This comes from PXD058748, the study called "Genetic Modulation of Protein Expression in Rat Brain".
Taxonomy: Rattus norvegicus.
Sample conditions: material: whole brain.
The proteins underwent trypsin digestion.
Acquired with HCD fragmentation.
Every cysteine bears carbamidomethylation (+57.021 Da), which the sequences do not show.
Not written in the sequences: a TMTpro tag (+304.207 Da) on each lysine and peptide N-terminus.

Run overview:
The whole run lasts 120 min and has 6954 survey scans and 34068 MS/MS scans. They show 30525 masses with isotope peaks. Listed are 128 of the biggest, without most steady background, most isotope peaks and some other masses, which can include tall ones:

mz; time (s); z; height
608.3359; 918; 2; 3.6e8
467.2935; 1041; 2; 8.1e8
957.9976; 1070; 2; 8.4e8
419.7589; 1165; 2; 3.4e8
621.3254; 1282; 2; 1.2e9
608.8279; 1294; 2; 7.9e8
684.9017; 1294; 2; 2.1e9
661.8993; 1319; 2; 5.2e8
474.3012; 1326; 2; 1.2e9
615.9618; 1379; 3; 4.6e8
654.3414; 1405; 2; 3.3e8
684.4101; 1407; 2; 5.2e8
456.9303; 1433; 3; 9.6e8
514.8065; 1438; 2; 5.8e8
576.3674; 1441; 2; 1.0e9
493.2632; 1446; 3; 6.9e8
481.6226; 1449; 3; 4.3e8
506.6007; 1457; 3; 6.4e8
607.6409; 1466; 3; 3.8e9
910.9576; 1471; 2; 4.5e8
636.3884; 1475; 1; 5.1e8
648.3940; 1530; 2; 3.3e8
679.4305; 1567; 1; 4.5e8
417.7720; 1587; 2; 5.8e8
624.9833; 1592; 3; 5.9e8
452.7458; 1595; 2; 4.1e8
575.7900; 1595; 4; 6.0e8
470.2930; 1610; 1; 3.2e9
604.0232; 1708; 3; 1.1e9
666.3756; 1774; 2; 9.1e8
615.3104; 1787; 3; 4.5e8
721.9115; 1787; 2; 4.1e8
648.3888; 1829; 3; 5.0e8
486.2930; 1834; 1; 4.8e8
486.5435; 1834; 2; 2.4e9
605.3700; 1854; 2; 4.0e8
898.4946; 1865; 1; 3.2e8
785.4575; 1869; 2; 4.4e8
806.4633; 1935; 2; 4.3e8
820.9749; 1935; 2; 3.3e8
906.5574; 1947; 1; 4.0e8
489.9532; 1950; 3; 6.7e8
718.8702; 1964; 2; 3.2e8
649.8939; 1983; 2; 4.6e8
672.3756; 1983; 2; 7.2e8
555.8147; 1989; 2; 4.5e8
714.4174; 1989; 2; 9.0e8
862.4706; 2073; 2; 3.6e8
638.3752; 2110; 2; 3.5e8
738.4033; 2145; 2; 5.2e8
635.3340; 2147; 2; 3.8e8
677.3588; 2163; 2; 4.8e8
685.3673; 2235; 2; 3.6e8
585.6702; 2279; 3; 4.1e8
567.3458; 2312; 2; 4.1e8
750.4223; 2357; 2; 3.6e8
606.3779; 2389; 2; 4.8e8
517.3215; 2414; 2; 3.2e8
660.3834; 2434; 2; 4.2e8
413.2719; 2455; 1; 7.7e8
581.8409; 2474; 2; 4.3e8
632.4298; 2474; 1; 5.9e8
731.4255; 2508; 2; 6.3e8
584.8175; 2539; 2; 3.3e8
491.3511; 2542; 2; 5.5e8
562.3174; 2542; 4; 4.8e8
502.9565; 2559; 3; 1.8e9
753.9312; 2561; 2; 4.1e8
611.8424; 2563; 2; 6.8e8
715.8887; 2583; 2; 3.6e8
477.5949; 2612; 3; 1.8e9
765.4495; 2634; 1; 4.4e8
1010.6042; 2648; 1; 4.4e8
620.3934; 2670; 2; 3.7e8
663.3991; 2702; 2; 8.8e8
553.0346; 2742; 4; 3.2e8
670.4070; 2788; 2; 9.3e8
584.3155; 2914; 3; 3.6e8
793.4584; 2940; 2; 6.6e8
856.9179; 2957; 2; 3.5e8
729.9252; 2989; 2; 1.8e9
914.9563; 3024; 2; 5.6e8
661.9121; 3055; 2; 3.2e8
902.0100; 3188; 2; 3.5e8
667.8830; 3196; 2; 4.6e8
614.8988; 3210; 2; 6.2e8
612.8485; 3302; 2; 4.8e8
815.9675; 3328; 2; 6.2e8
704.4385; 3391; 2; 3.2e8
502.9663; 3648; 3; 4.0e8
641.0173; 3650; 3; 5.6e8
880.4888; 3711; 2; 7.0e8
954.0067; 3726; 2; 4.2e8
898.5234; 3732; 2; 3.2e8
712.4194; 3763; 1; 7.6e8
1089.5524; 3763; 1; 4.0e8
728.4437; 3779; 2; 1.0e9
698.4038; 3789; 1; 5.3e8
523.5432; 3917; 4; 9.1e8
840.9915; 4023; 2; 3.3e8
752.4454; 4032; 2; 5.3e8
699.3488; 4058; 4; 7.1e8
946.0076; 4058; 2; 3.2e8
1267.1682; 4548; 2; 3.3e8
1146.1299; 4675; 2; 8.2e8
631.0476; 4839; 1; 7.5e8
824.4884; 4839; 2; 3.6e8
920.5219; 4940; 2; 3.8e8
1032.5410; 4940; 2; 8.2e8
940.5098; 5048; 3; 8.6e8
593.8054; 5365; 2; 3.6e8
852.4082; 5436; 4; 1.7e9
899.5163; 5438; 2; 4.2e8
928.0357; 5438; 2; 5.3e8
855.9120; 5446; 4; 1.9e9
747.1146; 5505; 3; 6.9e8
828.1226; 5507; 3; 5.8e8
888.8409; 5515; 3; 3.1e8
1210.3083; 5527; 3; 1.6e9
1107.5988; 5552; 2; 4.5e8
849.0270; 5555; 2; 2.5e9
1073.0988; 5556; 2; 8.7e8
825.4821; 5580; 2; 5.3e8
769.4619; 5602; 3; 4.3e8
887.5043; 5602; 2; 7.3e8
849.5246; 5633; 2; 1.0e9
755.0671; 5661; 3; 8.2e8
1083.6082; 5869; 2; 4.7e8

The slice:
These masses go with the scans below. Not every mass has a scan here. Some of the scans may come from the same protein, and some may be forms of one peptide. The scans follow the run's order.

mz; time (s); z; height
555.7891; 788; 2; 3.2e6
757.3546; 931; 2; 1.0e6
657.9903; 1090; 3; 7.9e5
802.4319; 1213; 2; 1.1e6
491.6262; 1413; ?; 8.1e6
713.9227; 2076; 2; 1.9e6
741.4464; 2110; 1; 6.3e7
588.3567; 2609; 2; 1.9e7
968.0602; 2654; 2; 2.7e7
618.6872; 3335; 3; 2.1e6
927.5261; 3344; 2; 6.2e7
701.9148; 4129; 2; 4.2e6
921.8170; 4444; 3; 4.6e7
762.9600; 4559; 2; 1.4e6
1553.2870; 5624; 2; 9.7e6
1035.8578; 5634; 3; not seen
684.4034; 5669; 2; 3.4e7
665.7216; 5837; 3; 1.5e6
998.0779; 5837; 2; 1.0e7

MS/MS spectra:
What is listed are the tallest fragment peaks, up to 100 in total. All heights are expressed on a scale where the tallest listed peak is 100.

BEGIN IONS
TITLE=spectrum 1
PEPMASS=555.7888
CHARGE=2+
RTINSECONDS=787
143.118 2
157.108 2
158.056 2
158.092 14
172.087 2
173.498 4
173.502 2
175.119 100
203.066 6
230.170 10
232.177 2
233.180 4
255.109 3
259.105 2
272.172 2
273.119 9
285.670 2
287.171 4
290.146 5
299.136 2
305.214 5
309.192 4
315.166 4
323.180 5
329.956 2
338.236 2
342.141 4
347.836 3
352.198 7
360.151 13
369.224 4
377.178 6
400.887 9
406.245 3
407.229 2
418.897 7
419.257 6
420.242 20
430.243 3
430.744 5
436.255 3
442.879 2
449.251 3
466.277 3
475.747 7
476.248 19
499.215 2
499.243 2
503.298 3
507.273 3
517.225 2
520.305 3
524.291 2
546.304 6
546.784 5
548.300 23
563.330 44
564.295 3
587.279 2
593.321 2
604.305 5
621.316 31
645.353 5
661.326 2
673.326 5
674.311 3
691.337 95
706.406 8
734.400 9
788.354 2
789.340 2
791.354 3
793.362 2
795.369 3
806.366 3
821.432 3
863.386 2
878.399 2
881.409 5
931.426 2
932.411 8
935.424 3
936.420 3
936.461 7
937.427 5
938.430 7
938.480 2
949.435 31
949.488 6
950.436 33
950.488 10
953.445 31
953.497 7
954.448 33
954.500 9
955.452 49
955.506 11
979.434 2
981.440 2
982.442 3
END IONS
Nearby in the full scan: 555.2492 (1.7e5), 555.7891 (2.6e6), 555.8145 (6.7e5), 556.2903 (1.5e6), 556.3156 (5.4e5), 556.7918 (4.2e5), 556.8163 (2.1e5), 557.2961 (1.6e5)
Fragment matches: 175.119 y1 | 290.146 y2 | 377.178 y3 | 604.305 y6 | 691.337 y7 | 420.242 b1 | 507.273 b2 | 564.295 b3 | 621.316 b4 | 734.400 b5 | 821.432 b6 | 936.461 b7 | 157.108 y1-H2O | 158.092 y1-NH3 | 273.119 y2-NH3 | 360.151 y3-NH3 | 587.279 y6-NH3 | 673.326 y7-H2O | 674.311 y7-NH3 | 593.321 a4 | 706.406 a5 | 546.784 precursor-H2O(2+) | 315.166 int SGGI | 305.214 cleaved tag
Rank 1: DSGGISDR (99%)

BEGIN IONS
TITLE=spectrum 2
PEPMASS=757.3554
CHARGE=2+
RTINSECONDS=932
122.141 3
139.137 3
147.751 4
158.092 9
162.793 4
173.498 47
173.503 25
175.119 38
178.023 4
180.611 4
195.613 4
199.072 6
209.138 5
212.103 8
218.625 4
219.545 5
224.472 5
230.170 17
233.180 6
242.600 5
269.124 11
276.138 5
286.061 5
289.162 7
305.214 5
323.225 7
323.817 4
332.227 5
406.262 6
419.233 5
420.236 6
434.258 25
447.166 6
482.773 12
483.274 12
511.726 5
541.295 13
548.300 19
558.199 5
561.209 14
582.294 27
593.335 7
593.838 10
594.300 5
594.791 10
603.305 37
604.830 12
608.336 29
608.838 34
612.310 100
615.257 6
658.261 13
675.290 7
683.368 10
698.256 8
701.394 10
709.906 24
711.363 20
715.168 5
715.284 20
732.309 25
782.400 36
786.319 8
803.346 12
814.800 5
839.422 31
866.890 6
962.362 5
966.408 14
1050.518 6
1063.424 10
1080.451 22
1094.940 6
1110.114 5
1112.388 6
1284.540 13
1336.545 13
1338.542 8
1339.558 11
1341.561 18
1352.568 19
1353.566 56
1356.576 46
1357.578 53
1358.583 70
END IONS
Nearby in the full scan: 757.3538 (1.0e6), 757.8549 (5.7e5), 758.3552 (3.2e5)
Fragment matches: 175.119 y1 | 675.290 y5 | 732.309 y6 | 803.346 y7 | 966.408 y8 | 1080.451 y9 | 434.258 b1 | 548.300 b2 | 711.363 b3 | 782.400 b4 | 839.422 b5 | 1050.518 b7 | 158.092 y1-NH3 | 447.166 y3-NH3 | 561.209 y4-NH3 | 658.261 y5-NH3 | 715.284 y6-NH3 | 786.319 y7-NH3 | 1063.424 y9-NH3 | 406.262 a1 | 683.368 a3 | 269.124 int GPN | 305.214 cleaved tag
Rank 1: ENYAGPNCER (99%)

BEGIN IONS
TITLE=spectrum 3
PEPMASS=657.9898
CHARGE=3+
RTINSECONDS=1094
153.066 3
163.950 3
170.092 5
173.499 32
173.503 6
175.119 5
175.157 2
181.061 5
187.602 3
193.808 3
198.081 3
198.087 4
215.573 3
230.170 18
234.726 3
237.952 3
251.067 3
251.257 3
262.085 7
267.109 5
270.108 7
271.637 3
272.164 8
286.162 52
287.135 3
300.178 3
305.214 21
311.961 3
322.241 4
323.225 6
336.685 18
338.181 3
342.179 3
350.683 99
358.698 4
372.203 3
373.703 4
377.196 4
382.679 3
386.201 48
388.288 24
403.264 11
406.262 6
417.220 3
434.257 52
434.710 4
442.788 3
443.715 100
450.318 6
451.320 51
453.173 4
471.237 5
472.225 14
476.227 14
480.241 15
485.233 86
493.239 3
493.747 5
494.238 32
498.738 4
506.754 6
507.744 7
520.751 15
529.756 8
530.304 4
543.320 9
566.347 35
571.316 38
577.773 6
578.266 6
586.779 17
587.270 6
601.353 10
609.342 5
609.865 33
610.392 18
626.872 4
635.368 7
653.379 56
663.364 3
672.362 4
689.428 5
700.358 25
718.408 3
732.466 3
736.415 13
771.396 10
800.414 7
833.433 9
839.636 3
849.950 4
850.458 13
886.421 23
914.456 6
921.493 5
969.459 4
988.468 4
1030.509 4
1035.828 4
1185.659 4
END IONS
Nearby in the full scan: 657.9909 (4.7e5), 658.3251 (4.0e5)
Fragment matches: 451.320 y1 | 566.347 y2 | 653.379 y3 | 800.414 y4 | 914.456 y5 | 434.257 b1 | 571.316 b2 | 286.162 b2(2+) | 700.358 b3 | 350.683 b3(2+) | 771.396 b4 | 386.201 b4(2+) | 886.421 b5 | 443.715 b5(2+) | 494.238 b6(2+) | 529.756 b7(2+) | 586.779 b8(2+) | 635.368 y3-H2O | 736.415 y4-CH4SO | 850.458 y5-CH4SO | 921.493 y6-CH4SO | 377.196 b4-H2O(2+) | 434.710 b5-H2O(2+) | 969.459 b6-H2O | 485.233 b6-H2O(2+) | 520.751 b7-H2O(2+) | 577.773 b8-H2O(2+) | 578.266 b8-NH3(2+) | 406.262 a1 | 543.320 a2 | 672.362 a3 | 262.085 int NM(+15.99) | 267.109 int HE | 287.135 int TAN | 453.173 int HEAD | 305.214 cleaved tag
Rank 1: EHEADTANM(+15.99)SDK (99%)

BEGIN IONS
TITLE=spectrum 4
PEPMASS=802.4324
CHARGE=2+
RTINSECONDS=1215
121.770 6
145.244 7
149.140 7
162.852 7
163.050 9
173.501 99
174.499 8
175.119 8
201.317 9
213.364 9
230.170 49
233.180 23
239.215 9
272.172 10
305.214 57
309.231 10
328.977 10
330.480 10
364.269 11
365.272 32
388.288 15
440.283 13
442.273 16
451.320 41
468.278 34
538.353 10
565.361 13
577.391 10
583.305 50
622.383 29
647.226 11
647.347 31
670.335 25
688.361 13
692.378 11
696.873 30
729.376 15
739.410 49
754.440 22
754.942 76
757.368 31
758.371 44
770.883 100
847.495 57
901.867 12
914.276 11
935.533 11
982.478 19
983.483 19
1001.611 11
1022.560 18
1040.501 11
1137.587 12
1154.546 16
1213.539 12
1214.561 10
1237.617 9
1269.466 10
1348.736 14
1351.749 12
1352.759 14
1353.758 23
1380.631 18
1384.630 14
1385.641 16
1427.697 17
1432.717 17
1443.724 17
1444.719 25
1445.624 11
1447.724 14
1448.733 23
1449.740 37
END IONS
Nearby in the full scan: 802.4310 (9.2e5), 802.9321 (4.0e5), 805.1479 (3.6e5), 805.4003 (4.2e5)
Fragment matches: 451.320 y1 | 565.361 y2 | 622.383 y3 | 847.495 y5 | 468.278 b1 | 583.305 b2 | 670.335 b3 | 757.368 b4 | 982.478 b6 | 440.283 a1 | 729.376 a4 | 305.214 cleaved tag | 983.483 b6+i
Rank 1: YDSSPQGNK (99%)

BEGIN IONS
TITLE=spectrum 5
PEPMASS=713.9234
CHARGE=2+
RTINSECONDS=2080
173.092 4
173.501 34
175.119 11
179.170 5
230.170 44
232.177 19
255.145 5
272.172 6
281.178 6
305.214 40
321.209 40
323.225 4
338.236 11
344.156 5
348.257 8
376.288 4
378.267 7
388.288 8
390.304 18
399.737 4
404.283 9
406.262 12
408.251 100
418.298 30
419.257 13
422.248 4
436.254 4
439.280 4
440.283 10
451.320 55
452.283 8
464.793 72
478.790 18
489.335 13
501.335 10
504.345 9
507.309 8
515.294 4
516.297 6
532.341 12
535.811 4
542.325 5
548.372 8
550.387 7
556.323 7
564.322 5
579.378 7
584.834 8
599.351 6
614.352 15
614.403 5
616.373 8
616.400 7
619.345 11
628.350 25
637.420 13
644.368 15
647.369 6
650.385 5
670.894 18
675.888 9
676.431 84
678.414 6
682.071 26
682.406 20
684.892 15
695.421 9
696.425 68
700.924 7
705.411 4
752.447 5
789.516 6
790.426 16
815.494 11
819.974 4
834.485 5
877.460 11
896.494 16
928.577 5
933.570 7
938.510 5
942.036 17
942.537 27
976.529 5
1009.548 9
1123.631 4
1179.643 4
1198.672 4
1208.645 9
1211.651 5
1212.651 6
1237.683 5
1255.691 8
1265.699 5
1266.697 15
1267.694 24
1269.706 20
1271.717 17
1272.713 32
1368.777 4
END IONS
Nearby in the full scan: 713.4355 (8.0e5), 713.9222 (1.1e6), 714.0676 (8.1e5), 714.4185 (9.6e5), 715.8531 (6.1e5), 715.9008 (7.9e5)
Fragment matches: 451.320 y1 | 550.387 y2 | 637.420 y3 | 752.447 y4 | 938.510 y6 | 1009.548 y7 | 418.298 b1 | 489.335 b2 | 790.426 b5 | 877.460 b6 | 976.529 b7 | 390.304 a1 | 705.411 precursor-NH3(2+) | 305.214 cleaved tag
Rank 1: LAGEDSVK (90%)

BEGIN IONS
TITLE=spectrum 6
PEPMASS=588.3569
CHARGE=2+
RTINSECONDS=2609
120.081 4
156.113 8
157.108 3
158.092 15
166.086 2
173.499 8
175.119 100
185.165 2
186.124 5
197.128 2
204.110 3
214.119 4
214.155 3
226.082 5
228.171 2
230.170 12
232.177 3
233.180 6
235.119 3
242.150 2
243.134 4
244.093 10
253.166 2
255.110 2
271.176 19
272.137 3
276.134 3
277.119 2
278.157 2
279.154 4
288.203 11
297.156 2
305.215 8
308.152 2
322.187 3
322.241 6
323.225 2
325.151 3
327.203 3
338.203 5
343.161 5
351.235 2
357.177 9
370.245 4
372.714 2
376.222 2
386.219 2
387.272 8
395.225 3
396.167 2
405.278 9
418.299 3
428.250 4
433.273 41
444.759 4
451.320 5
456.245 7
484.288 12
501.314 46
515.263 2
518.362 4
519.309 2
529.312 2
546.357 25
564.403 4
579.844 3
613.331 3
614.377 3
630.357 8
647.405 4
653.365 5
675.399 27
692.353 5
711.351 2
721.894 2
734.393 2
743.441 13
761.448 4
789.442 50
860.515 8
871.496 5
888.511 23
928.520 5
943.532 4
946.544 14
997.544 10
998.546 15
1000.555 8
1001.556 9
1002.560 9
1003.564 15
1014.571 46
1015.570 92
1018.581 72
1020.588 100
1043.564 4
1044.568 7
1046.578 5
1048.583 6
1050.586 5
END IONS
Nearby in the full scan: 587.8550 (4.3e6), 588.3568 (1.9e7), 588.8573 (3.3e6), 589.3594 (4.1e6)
Fragment matches: 175.119 y1 | 288.203 y2 | 387.272 y3 | 501.314 y4 | 630.357 y5 | 743.441 y6 | 433.273 b1 | 546.357 b2 | 675.399 b3 | 789.442 b4 | 888.511 b5 | 157.108 y1-H2O | 158.092 y1-NH3 | 271.176 y2-NH3 | 370.245 y3-NH3 | 484.288 y4-NH3 | 613.331 y5-NH3 | 405.278 a1 | 518.362 a2 | 647.405 a3 | 761.448 a4 | 860.515 a5 | 579.844 precursor-NH3(2+) | 325.151 int ENV-H2O | 327.203 int NVL | 343.161 int ENV | 357.177 int IEN | 456.245 int IENV | 305.215 cleaved tag
Rank 1: QIENVLR (99%)

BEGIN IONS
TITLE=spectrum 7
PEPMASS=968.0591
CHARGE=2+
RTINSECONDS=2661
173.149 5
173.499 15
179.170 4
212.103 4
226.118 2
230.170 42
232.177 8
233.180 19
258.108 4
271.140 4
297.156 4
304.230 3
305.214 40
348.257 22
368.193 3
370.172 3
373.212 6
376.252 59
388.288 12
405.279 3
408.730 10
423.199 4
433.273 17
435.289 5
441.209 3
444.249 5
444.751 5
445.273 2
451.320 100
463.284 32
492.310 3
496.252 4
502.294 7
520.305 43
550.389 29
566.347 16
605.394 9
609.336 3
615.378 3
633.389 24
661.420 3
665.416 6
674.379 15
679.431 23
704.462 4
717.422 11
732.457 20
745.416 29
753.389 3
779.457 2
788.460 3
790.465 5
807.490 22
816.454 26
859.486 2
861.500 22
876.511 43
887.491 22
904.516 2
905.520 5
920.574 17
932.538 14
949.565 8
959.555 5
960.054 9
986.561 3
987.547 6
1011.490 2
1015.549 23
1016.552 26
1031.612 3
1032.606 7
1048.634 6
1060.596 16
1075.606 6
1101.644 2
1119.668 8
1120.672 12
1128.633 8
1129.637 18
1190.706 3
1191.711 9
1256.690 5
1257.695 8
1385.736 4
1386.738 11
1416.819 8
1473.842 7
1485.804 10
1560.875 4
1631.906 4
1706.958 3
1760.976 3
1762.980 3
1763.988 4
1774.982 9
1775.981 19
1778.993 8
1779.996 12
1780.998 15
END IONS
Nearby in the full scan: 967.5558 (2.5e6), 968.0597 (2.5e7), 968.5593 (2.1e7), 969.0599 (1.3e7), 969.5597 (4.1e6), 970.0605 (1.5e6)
Fragment matches: 451.320 y1 | 550.389 y2 | 679.431 y3 | 807.490 y4 | 920.574 y5 | 1048.634 y6 | 1119.668 y7 | 1190.706 y8 | 376.252 b1 | 463.284 b2 | 520.305 b3 | 674.379 b5 | 745.416 b6 | 816.454 b7 | 887.491 b8 | 1015.549 b9 | 1128.633 b10 | 1256.690 b11 | 1385.736 b12 | 661.420 y3-H2O | 790.465 y4-NH3 | 1031.612 y6-NH3 | 445.273 b2-H2O | 502.294 b3-H2O | 348.257 a1 | 435.289 a2 | 492.310 a3 | 717.422 a6 | 788.460 a7 | 959.555 precursor-NH3(2+) | 212.103 int GPG | 226.118 int PGA | 258.108 int QE | 271.140 int AAQ | 297.156 int PGAA | 368.193 int PGAAA | 496.252 int PGAAAQ | 305.214 cleaved tag | 960.054 precursor-NH3(2+)+i | 1016.552 b9+i
Rank 1: ASGPGAAAQIQEVK (99%)

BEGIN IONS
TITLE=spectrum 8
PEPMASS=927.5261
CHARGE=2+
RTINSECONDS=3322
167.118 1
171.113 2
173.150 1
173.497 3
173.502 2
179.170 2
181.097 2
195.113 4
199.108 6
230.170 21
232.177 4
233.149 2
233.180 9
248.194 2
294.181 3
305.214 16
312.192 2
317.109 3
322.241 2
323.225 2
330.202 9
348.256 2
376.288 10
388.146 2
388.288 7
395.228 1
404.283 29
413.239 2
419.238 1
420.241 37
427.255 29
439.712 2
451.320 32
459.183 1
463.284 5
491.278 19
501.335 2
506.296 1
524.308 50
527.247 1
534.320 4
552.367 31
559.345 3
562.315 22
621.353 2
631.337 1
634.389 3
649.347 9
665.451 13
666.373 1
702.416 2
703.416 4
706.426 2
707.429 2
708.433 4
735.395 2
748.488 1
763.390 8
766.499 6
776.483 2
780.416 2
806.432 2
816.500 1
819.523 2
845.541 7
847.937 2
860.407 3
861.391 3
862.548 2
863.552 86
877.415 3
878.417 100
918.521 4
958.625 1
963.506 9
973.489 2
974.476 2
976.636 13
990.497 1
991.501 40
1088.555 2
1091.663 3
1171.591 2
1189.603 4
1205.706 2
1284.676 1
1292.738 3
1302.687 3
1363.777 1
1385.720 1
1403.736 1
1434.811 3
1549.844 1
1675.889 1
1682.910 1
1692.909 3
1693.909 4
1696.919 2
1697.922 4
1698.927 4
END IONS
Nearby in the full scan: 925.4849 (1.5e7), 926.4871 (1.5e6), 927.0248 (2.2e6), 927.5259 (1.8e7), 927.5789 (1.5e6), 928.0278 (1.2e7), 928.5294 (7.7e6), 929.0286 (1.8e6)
Fragment matches: 451.320 y1 | 552.367 y2 | 665.451 y3 | 766.499 y4 | 863.552 y5 | 976.636 y6 | 1091.663 y7 | 1205.706 y8 | 1292.738 y9 | 1363.777 y10 | 1434.811 y11 | 420.241 b1 | 491.278 b2 | 562.315 b3 | 649.347 b4 | 763.390 b5 | 878.417 b6 | 991.501 b7 | 1088.555 b8 | 1189.603 b9 | 1302.687 b10 | 1403.736 b11 | 748.488 y4-H2O | 845.541 y5-H2O | 958.625 y6-H2O | 631.337 b4-H2O | 860.407 b6-H2O | 861.391 b6-NH3 | 973.489 b7-H2O | 974.476 b7-NH3 | 1171.591 b9-H2O | 1284.676 b10-H2O | 1385.720 b11-H2O | 463.284 a2 | 534.320 a3 | 621.353 a4 | 735.395 a5 | 963.506 a7 | 918.521 precursor-H2O(2+) | 171.113 int PT-CO | 181.097 int PT-H2O | 199.108 int PT | 294.181 int IPT-H2O | 312.192 int IPT | 317.109 int SND | 388.146 int ASND | 413.239 int PTLT | 305.214 cleaved tag
Rank 1: DAASNDIPTLTK (99%)

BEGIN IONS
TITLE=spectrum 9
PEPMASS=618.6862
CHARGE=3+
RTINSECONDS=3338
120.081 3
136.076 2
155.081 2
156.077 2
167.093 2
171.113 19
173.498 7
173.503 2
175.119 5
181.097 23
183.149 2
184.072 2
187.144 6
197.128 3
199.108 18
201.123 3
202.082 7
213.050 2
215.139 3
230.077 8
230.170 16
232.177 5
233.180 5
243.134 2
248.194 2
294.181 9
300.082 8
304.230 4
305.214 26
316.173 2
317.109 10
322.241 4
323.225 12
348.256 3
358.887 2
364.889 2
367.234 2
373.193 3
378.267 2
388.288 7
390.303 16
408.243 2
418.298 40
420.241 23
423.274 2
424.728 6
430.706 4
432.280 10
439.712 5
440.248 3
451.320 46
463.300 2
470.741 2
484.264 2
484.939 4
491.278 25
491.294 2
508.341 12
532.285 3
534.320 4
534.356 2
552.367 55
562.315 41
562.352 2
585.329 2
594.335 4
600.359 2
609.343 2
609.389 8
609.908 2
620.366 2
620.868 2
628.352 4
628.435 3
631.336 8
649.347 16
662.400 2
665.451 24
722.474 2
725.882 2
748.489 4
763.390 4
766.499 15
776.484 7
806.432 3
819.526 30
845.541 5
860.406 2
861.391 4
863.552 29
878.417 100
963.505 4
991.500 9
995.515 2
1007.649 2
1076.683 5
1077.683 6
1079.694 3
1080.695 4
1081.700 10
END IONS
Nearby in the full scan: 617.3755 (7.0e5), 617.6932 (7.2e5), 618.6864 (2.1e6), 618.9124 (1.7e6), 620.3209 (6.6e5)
Same neutral mass as scan 8, in a different charge state and at about the same time. Shared peaks include scan 8's b5, b6, b7, y1, y2, y3, y4 and y5.
Fragment matches: 451.320 y1 | 552.367 y2 | 665.451 y3 | 766.499 y4 | 863.552 y5 | 432.280 y5(2+) | 420.241 b1 | 491.278 b2 | 562.315 b3 | 649.347 b4 | 763.390 b5 | 878.417 b6 | 991.500 b7 | 534.356 y2-H2O | 748.489 y4-H2O | 845.541 y5-H2O | 423.274 y5-H2O(2+) | 631.336 b4-H2O | 860.406 b6-H2O | 861.391 b6-NH3 | 534.320 a3 | 963.505 a7 | 171.113 int PT-CO | 181.097 int PT-H2O | 184.072 int SN-H2O | 187.144 int TL-CO | 197.128 int TL-H2O | 199.108 int PT | 202.082 int SN | 215.139 int TL | 230.077 int ND | 317.109 int SND | 305.214 cleaved tag
Rank 1: DAASNDIPTLTK (99%)

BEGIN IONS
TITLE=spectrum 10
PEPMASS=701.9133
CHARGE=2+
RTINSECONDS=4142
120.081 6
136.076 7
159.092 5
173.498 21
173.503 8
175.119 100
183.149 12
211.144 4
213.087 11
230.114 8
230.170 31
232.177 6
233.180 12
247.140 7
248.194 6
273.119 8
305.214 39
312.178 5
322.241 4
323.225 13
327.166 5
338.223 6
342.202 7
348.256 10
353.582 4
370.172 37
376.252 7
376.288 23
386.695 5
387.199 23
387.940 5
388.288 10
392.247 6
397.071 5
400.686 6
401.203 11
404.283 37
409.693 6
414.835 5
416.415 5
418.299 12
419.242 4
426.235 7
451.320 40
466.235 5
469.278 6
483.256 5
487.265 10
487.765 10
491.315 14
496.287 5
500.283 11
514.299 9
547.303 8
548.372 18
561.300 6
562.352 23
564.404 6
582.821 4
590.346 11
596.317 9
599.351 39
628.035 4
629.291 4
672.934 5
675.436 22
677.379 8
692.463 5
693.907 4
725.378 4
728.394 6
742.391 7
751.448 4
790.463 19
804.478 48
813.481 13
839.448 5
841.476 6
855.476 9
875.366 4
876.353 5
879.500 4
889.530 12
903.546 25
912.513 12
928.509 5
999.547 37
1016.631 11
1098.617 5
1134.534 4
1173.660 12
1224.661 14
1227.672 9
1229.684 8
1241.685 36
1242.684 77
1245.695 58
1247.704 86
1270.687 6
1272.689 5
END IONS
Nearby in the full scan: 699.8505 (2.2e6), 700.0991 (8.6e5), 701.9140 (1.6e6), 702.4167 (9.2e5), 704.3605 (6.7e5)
Fragment matches: 175.119 y1 | 387.199 y3 | 500.283 y4 | 599.351 y5 | 728.394 y6 | 841.476 y7 | 912.513 y8 | 999.547 y9 | 404.283 b1 | 491.315 b2 | 562.352 b3 | 675.436 b4 | 804.478 b5 | 903.546 b6 | 1016.631 b7 | 273.119 y2-NH3 | 370.172 y3-NH3 | 483.256 y4-NH3 | 376.288 a1 | 342.202 int LEV | 401.203 int SALE | 305.214 cleaved tag
Rank 1: VSALEVLPDR (99%)

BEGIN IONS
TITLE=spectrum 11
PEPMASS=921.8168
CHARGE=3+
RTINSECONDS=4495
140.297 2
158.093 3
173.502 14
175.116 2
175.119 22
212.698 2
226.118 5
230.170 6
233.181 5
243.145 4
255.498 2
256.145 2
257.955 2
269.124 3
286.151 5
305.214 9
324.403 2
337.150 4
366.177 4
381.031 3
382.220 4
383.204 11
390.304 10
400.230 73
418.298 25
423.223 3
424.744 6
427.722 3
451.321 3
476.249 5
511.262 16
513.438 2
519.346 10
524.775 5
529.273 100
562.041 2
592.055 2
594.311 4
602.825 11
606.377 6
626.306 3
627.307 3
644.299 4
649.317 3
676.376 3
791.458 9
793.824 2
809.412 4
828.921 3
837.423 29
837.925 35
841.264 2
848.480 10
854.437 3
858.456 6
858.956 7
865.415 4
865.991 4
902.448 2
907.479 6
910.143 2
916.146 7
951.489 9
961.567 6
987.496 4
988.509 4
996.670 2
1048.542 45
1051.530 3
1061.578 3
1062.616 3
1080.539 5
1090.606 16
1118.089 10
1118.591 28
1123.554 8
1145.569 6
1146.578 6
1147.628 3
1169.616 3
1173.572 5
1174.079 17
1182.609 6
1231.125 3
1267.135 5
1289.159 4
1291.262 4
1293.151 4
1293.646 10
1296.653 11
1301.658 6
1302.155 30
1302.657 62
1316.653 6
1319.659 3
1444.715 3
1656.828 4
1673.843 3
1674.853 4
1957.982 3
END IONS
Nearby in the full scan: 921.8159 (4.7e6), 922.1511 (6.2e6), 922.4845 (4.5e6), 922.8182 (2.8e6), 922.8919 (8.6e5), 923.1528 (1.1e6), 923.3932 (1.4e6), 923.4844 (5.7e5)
Fragment matches: 175.119 y1 | 400.230 y3 | 529.273 y4 | 644.299 y5 | 854.437 y7 | 427.722 y7(2+) | 951.489 y8 | 476.249 y8(2+) | 1048.542 y9 | 524.775 y9(2+) | 602.825 y10(2+) | 1673.843 y14 | 837.423 y14(2+) | 1173.572 y21(2+) | 418.298 b1 | 519.346 b2 | 606.377 b3 | 791.458 b5 | 848.480 b6 | 961.567 b7 | 1090.606 b8 | 1147.628 b9 | 858.456 b13(2+) | 1118.089 b18(2+) | 1182.609 b19(2+) | 158.093 y1-NH3 | 286.151 y2-NH3 | 382.220 y3-H2O | 383.204 y3-NH3 | 511.262 y4-H2O | 594.311 y10-NH3(2+) | 1316.653 y11-NH3 | 390.304 a1 | 1062.616 a8 | 916.146 precursor-NH3(3+) | 226.118 int PQ | 423.223 int PPLD | 649.317 int PPPLDE | 305.214 cleaved tag | 837.925 y14(2+)+i | 858.956 b13(2+)+i | 1674.853 y14+i
Rank 1: LTSGQGLEGPWERPPPLDEPQR (99%)

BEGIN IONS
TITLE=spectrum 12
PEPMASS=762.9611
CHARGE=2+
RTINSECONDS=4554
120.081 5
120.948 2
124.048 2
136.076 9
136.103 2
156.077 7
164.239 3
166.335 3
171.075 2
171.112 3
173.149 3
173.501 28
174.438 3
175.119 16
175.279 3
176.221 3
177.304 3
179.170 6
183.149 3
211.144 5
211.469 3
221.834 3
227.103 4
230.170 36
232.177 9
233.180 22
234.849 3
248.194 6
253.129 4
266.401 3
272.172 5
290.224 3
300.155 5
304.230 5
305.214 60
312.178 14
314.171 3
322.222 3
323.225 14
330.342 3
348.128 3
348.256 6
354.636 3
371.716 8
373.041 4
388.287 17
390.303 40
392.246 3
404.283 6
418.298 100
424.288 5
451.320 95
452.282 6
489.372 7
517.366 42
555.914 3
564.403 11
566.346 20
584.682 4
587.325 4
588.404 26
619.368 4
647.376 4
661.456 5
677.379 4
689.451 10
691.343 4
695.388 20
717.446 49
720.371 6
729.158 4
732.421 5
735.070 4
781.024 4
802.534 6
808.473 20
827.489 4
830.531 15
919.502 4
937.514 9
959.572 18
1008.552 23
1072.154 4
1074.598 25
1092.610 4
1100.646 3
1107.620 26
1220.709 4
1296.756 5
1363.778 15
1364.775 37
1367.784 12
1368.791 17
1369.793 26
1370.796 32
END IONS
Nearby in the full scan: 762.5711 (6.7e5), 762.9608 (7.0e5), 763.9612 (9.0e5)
Fragment matches: 451.320 y1 | 566.346 y2 | 695.388 y3 | 808.473 y4 | 937.514 y5 | 1008.552 y6 | 1107.620 y7 | 418.298 b1 | 517.366 b2 | 588.404 b3 | 717.446 b4 | 830.531 b5 | 959.572 b6 | 1074.598 b7 | 677.379 y3-H2O | 919.502 y5-H2O | 390.303 a1 | 489.372 a2 | 689.451 a4 | 802.534 a5 | 171.112 int VA | 300.155 int VAE | 314.171 int AEL | 305.214 cleaved tag
Rank 1: IVAELEDK (99%)

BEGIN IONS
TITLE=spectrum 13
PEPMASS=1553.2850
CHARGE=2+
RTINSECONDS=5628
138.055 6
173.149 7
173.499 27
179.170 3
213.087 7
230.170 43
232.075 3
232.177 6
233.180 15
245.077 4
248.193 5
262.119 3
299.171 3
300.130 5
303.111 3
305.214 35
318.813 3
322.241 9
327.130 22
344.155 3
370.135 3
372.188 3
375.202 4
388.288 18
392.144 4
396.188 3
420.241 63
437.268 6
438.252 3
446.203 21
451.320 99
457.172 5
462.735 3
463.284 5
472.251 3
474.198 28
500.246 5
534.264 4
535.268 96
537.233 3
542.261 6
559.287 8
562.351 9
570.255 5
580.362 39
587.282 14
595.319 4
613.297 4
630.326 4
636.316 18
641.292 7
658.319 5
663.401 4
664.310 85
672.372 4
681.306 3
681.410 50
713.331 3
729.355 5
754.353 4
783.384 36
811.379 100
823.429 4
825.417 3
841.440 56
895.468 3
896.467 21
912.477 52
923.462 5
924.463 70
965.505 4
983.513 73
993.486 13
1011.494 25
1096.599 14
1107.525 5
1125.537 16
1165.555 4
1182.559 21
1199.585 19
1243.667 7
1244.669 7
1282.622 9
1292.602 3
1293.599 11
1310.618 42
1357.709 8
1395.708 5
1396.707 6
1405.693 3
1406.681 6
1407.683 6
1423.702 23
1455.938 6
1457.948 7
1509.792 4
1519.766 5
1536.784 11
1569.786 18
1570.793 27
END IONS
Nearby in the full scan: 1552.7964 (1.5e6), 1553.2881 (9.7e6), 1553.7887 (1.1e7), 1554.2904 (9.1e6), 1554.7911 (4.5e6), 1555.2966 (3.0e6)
Fragment matches: 451.320 y1 | 580.362 y2 | 681.410 y3 | 841.440 y4 | 912.477 y5 | 983.513 y6 | 1096.599 y7 | 1243.667 y8 | 1357.709 y9 | 1569.786 y11 | 420.241 b1 | 535.268 b2 | 664.310 b3 | 811.379 b4 | 924.463 b5 | 1011.494 b6 | 1125.537 b7 | 1182.559 b8 | 1310.618 b9 | 1423.702 b10 | 1536.784 b11 | 562.351 y2-H2O | 663.401 y3-H2O | 823.429 y4-H2O | 965.505 y6-H2O | 993.486 b6-H2O | 1107.525 b7-H2O | 1292.602 b9-H2O | 1293.599 b9-NH3 | 1405.693 b10-H2O | 1406.681 b10-NH3 | 1519.766 b11-NH3 | 636.316 a3 | 783.384 a4 | 896.467 a5 | 1282.622 a9 | 1395.708 a10 | 213.087 int PD | 232.075 int AC | 245.077 int DE | 262.119 int NF | 299.171 int GQL | 300.130 int NGQ | 303.111 int AAC | 327.130 int PDN | 372.188 int LSNG | 375.202 int NFI | 392.144 int DEF | 474.198 int PDNF | 587.282 int PDNFI | 658.319 int PDNFIA | 305.214 cleaved tag | 1244.669 y8+i | 1396.707 a10+i | 1407.683 b10-NH3+i | 1570.793 y11+i
Rank 1: DDEFLSNGQLLPDNFIAACTEK (99%)

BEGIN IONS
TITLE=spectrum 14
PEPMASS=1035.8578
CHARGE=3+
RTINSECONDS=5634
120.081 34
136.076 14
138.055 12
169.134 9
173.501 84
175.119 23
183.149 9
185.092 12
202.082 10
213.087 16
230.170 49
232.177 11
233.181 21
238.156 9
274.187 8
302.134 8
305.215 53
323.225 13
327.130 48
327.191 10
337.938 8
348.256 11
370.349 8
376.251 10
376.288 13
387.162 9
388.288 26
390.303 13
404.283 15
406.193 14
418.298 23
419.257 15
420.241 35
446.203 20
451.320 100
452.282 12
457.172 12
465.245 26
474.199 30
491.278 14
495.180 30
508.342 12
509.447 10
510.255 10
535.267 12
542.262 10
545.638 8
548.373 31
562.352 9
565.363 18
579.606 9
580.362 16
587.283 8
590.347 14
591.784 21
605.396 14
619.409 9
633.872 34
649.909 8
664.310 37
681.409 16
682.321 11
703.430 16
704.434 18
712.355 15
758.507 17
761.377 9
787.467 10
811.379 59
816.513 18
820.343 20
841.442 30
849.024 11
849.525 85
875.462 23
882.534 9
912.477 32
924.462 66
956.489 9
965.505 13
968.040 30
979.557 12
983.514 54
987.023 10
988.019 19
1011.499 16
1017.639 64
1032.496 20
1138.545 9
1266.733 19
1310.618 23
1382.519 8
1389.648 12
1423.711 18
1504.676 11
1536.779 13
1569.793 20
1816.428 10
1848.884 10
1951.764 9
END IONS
Same neutral mass as scan 13, in a different charge state and at about the same time. Shared peaks include that scan's b11, y1, y2, y3, y4, y5, y6 and y11.
Fragment matches: 451.320 y1 | 580.362 y2 | 681.409 y3 | 841.442 y4 | 912.477 y5 | 983.514 y6 | 1569.793 y11 | 420.241 b1 | 535.267 b2 | 664.310 b3 | 811.379 b4 | 924.462 b5 | 1011.499 b6 | 1310.618 b9 | 1423.711 b10 | 1536.779 b11 | 562.352 y2-H2O | 965.505 y6-H2O | 327.130 int PDN | 387.162 int SNGQ | 474.199 int PDNF | 587.283 int PDNFI | 120.081 immonium F | 305.215 cleaved tag
Rank 1: DDEFLSNGQLLPDNFIAACTEK (99%)

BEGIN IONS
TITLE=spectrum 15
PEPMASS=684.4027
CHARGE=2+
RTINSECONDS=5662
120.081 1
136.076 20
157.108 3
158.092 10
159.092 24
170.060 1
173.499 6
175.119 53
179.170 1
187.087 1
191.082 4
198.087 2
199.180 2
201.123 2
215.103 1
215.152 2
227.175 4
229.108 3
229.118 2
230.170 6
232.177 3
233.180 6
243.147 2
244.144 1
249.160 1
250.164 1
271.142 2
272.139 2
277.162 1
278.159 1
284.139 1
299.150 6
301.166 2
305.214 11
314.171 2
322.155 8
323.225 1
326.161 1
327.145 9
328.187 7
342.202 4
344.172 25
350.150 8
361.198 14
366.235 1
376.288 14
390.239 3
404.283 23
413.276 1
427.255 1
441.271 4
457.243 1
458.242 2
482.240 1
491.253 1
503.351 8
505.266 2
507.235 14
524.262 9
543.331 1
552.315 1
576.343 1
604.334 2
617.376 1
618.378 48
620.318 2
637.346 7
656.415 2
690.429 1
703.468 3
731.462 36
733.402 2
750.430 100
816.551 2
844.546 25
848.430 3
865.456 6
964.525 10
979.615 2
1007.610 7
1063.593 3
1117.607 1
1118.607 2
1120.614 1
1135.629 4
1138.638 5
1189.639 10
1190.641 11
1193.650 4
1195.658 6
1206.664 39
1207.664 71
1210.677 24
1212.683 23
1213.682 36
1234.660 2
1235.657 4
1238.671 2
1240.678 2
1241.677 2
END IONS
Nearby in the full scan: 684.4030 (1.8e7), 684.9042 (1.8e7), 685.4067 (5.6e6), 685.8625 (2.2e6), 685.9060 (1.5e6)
Fragment matches: 175.119 y1 | 361.198 y2 | 524.262 y3 | 637.346 y4 | 750.430 y5 | 865.456 y6 | 964.525 y7 | 404.283 b1 | 503.351 b2 | 618.378 b3 | 731.462 b4 | 844.546 b5 | 1007.610 b6 | 157.108 y1-H2O | 158.092 y1-NH3 | 344.172 y2-NH3 | 507.235 y3-NH3 | 620.318 y4-NH3 | 733.402 y5-NH3 | 848.430 y6-NH3 | 376.288 a1 | 703.468 a4 | 816.551 a5 | 979.615 a6 | 199.180 int LL-CO | 201.123 int DL-CO | 215.103 int VD | 227.175 int LL | 229.118 int DL | 322.155 int YW-CO | 328.187 int VDL | 342.202 int DLL | 350.150 int YW | 390.239 int LLY | 441.271 int VDLL | 505.266 int DLLY | 136.076 immonium Y | 159.092 immonium W | 305.214 cleaved tag
Rank 1: VVDLLYWR (99%)

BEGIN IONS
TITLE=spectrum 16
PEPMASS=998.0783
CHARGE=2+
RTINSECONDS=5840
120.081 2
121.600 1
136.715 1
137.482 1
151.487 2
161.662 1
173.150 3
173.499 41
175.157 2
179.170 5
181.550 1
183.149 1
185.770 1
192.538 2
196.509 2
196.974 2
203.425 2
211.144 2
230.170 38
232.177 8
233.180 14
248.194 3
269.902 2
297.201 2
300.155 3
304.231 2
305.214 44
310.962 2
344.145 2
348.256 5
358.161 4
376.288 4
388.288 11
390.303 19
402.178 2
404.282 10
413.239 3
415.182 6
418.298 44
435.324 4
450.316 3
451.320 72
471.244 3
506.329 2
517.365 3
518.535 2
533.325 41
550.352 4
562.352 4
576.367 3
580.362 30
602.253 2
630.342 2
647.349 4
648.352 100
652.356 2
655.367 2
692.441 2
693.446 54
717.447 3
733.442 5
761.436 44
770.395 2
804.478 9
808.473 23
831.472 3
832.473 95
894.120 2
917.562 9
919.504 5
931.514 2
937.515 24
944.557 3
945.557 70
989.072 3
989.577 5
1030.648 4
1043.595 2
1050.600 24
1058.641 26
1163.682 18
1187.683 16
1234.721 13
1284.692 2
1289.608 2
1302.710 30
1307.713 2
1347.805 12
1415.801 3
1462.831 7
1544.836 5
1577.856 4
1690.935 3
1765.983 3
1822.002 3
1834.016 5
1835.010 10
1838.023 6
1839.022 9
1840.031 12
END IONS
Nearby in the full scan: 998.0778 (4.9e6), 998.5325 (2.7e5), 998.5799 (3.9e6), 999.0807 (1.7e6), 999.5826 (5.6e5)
Fragment matches: 451.320 y1 | 580.362 y2 | 693.446 y3 | 808.473 y4 | 937.515 y5 | 1050.600 y6 | 1163.682 y7 | 1234.721 y8 | 1347.805 y9 | 1462.831 y10 | 1577.856 y11 | 418.298 b1 | 533.325 b2 | 648.352 b3 | 761.436 b4 | 832.473 b5 | 945.557 b6 | 1058.641 b7 | 1187.683 b8 | 1302.710 b9 | 1415.801 b10 | 1544.836 b11 | 562.352 y2-H2O | 919.504 y5-H2O | 630.342 b3-H2O | 1284.692 b9-H2O | 390.303 a1 | 733.442 a4 | 804.478 a5 | 917.562 a6 | 1030.648 a7 | 989.072 precursor-H2O(2+) | 300.155 int DLA | 344.145 int DDL | 358.161 int LED | 413.239 int DLAL | 415.182 int DDLA | 471.244 int LLED | 305.214 cleaved tag | 989.577 precursor-H2O(2+)+i
Rank 1: LDDLALLEDLEK (99%)

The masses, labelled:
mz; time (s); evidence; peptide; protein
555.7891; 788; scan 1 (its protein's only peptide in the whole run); DSGGISDR; Cd99 (rests on one peptide)
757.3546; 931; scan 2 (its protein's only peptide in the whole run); ENYAGPNCER; Lama4 (rests on one peptide)
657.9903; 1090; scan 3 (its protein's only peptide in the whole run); EHEADTANM(+15.99)SDK; Naa15 (rests on one peptide)
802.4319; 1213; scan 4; YDSSPQGNK; Vwa5al1
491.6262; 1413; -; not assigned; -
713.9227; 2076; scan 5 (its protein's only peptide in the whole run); LAGEDSVK; Slc43a3 (rests on one peptide)
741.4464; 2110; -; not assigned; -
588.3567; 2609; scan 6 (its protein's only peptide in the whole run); QIENVLR; Eif2s2 (rests on one peptide)
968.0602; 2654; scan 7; ASGPGAAAQIQEVK; Slc4a1
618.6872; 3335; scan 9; DAASNDIPTLTK; Rtn4
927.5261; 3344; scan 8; DAASNDIPTLTK; Rtn4
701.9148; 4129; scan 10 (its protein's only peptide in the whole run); VSALEVLPDR; Spin1 (rests on one peptide)
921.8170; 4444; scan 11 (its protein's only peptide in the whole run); LTSGQGLEGPWERPPPLDEPQR; Ppp1r1b (rests on one peptide)
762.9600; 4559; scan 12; IVAELEDK; Vwa5al1
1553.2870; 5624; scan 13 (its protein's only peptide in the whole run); DDEFLSNGQLLPDNFIAACTEK; Esd (rests on one peptide)
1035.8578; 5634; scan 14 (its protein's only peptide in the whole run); DDEFLSNGQLLPDNFIAACTEK; Esd (rests on one peptide)
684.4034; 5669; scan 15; VVDLLYWR; Rtn4
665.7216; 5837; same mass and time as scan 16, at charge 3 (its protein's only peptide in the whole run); LDDLALLEDLEK; Prp4k (rests on one peptide)
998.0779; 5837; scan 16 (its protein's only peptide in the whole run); LDDLALLEDLEK; Prp4k (rests on one peptide)

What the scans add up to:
- Scans 4 and 12: 2 peptides of von Willebrand factor A domain-containing protein 5A (Vwa5al1, D4A1U8). These scans cover residues 190-197 and 798-806 of its 915 residues.
- Scans 8, 9 and 15: 2 peptides of Reticulon-4 (Rtn4, Q9JK11). These scans cover residues 787-798 and 976-983 of its 1163 residues.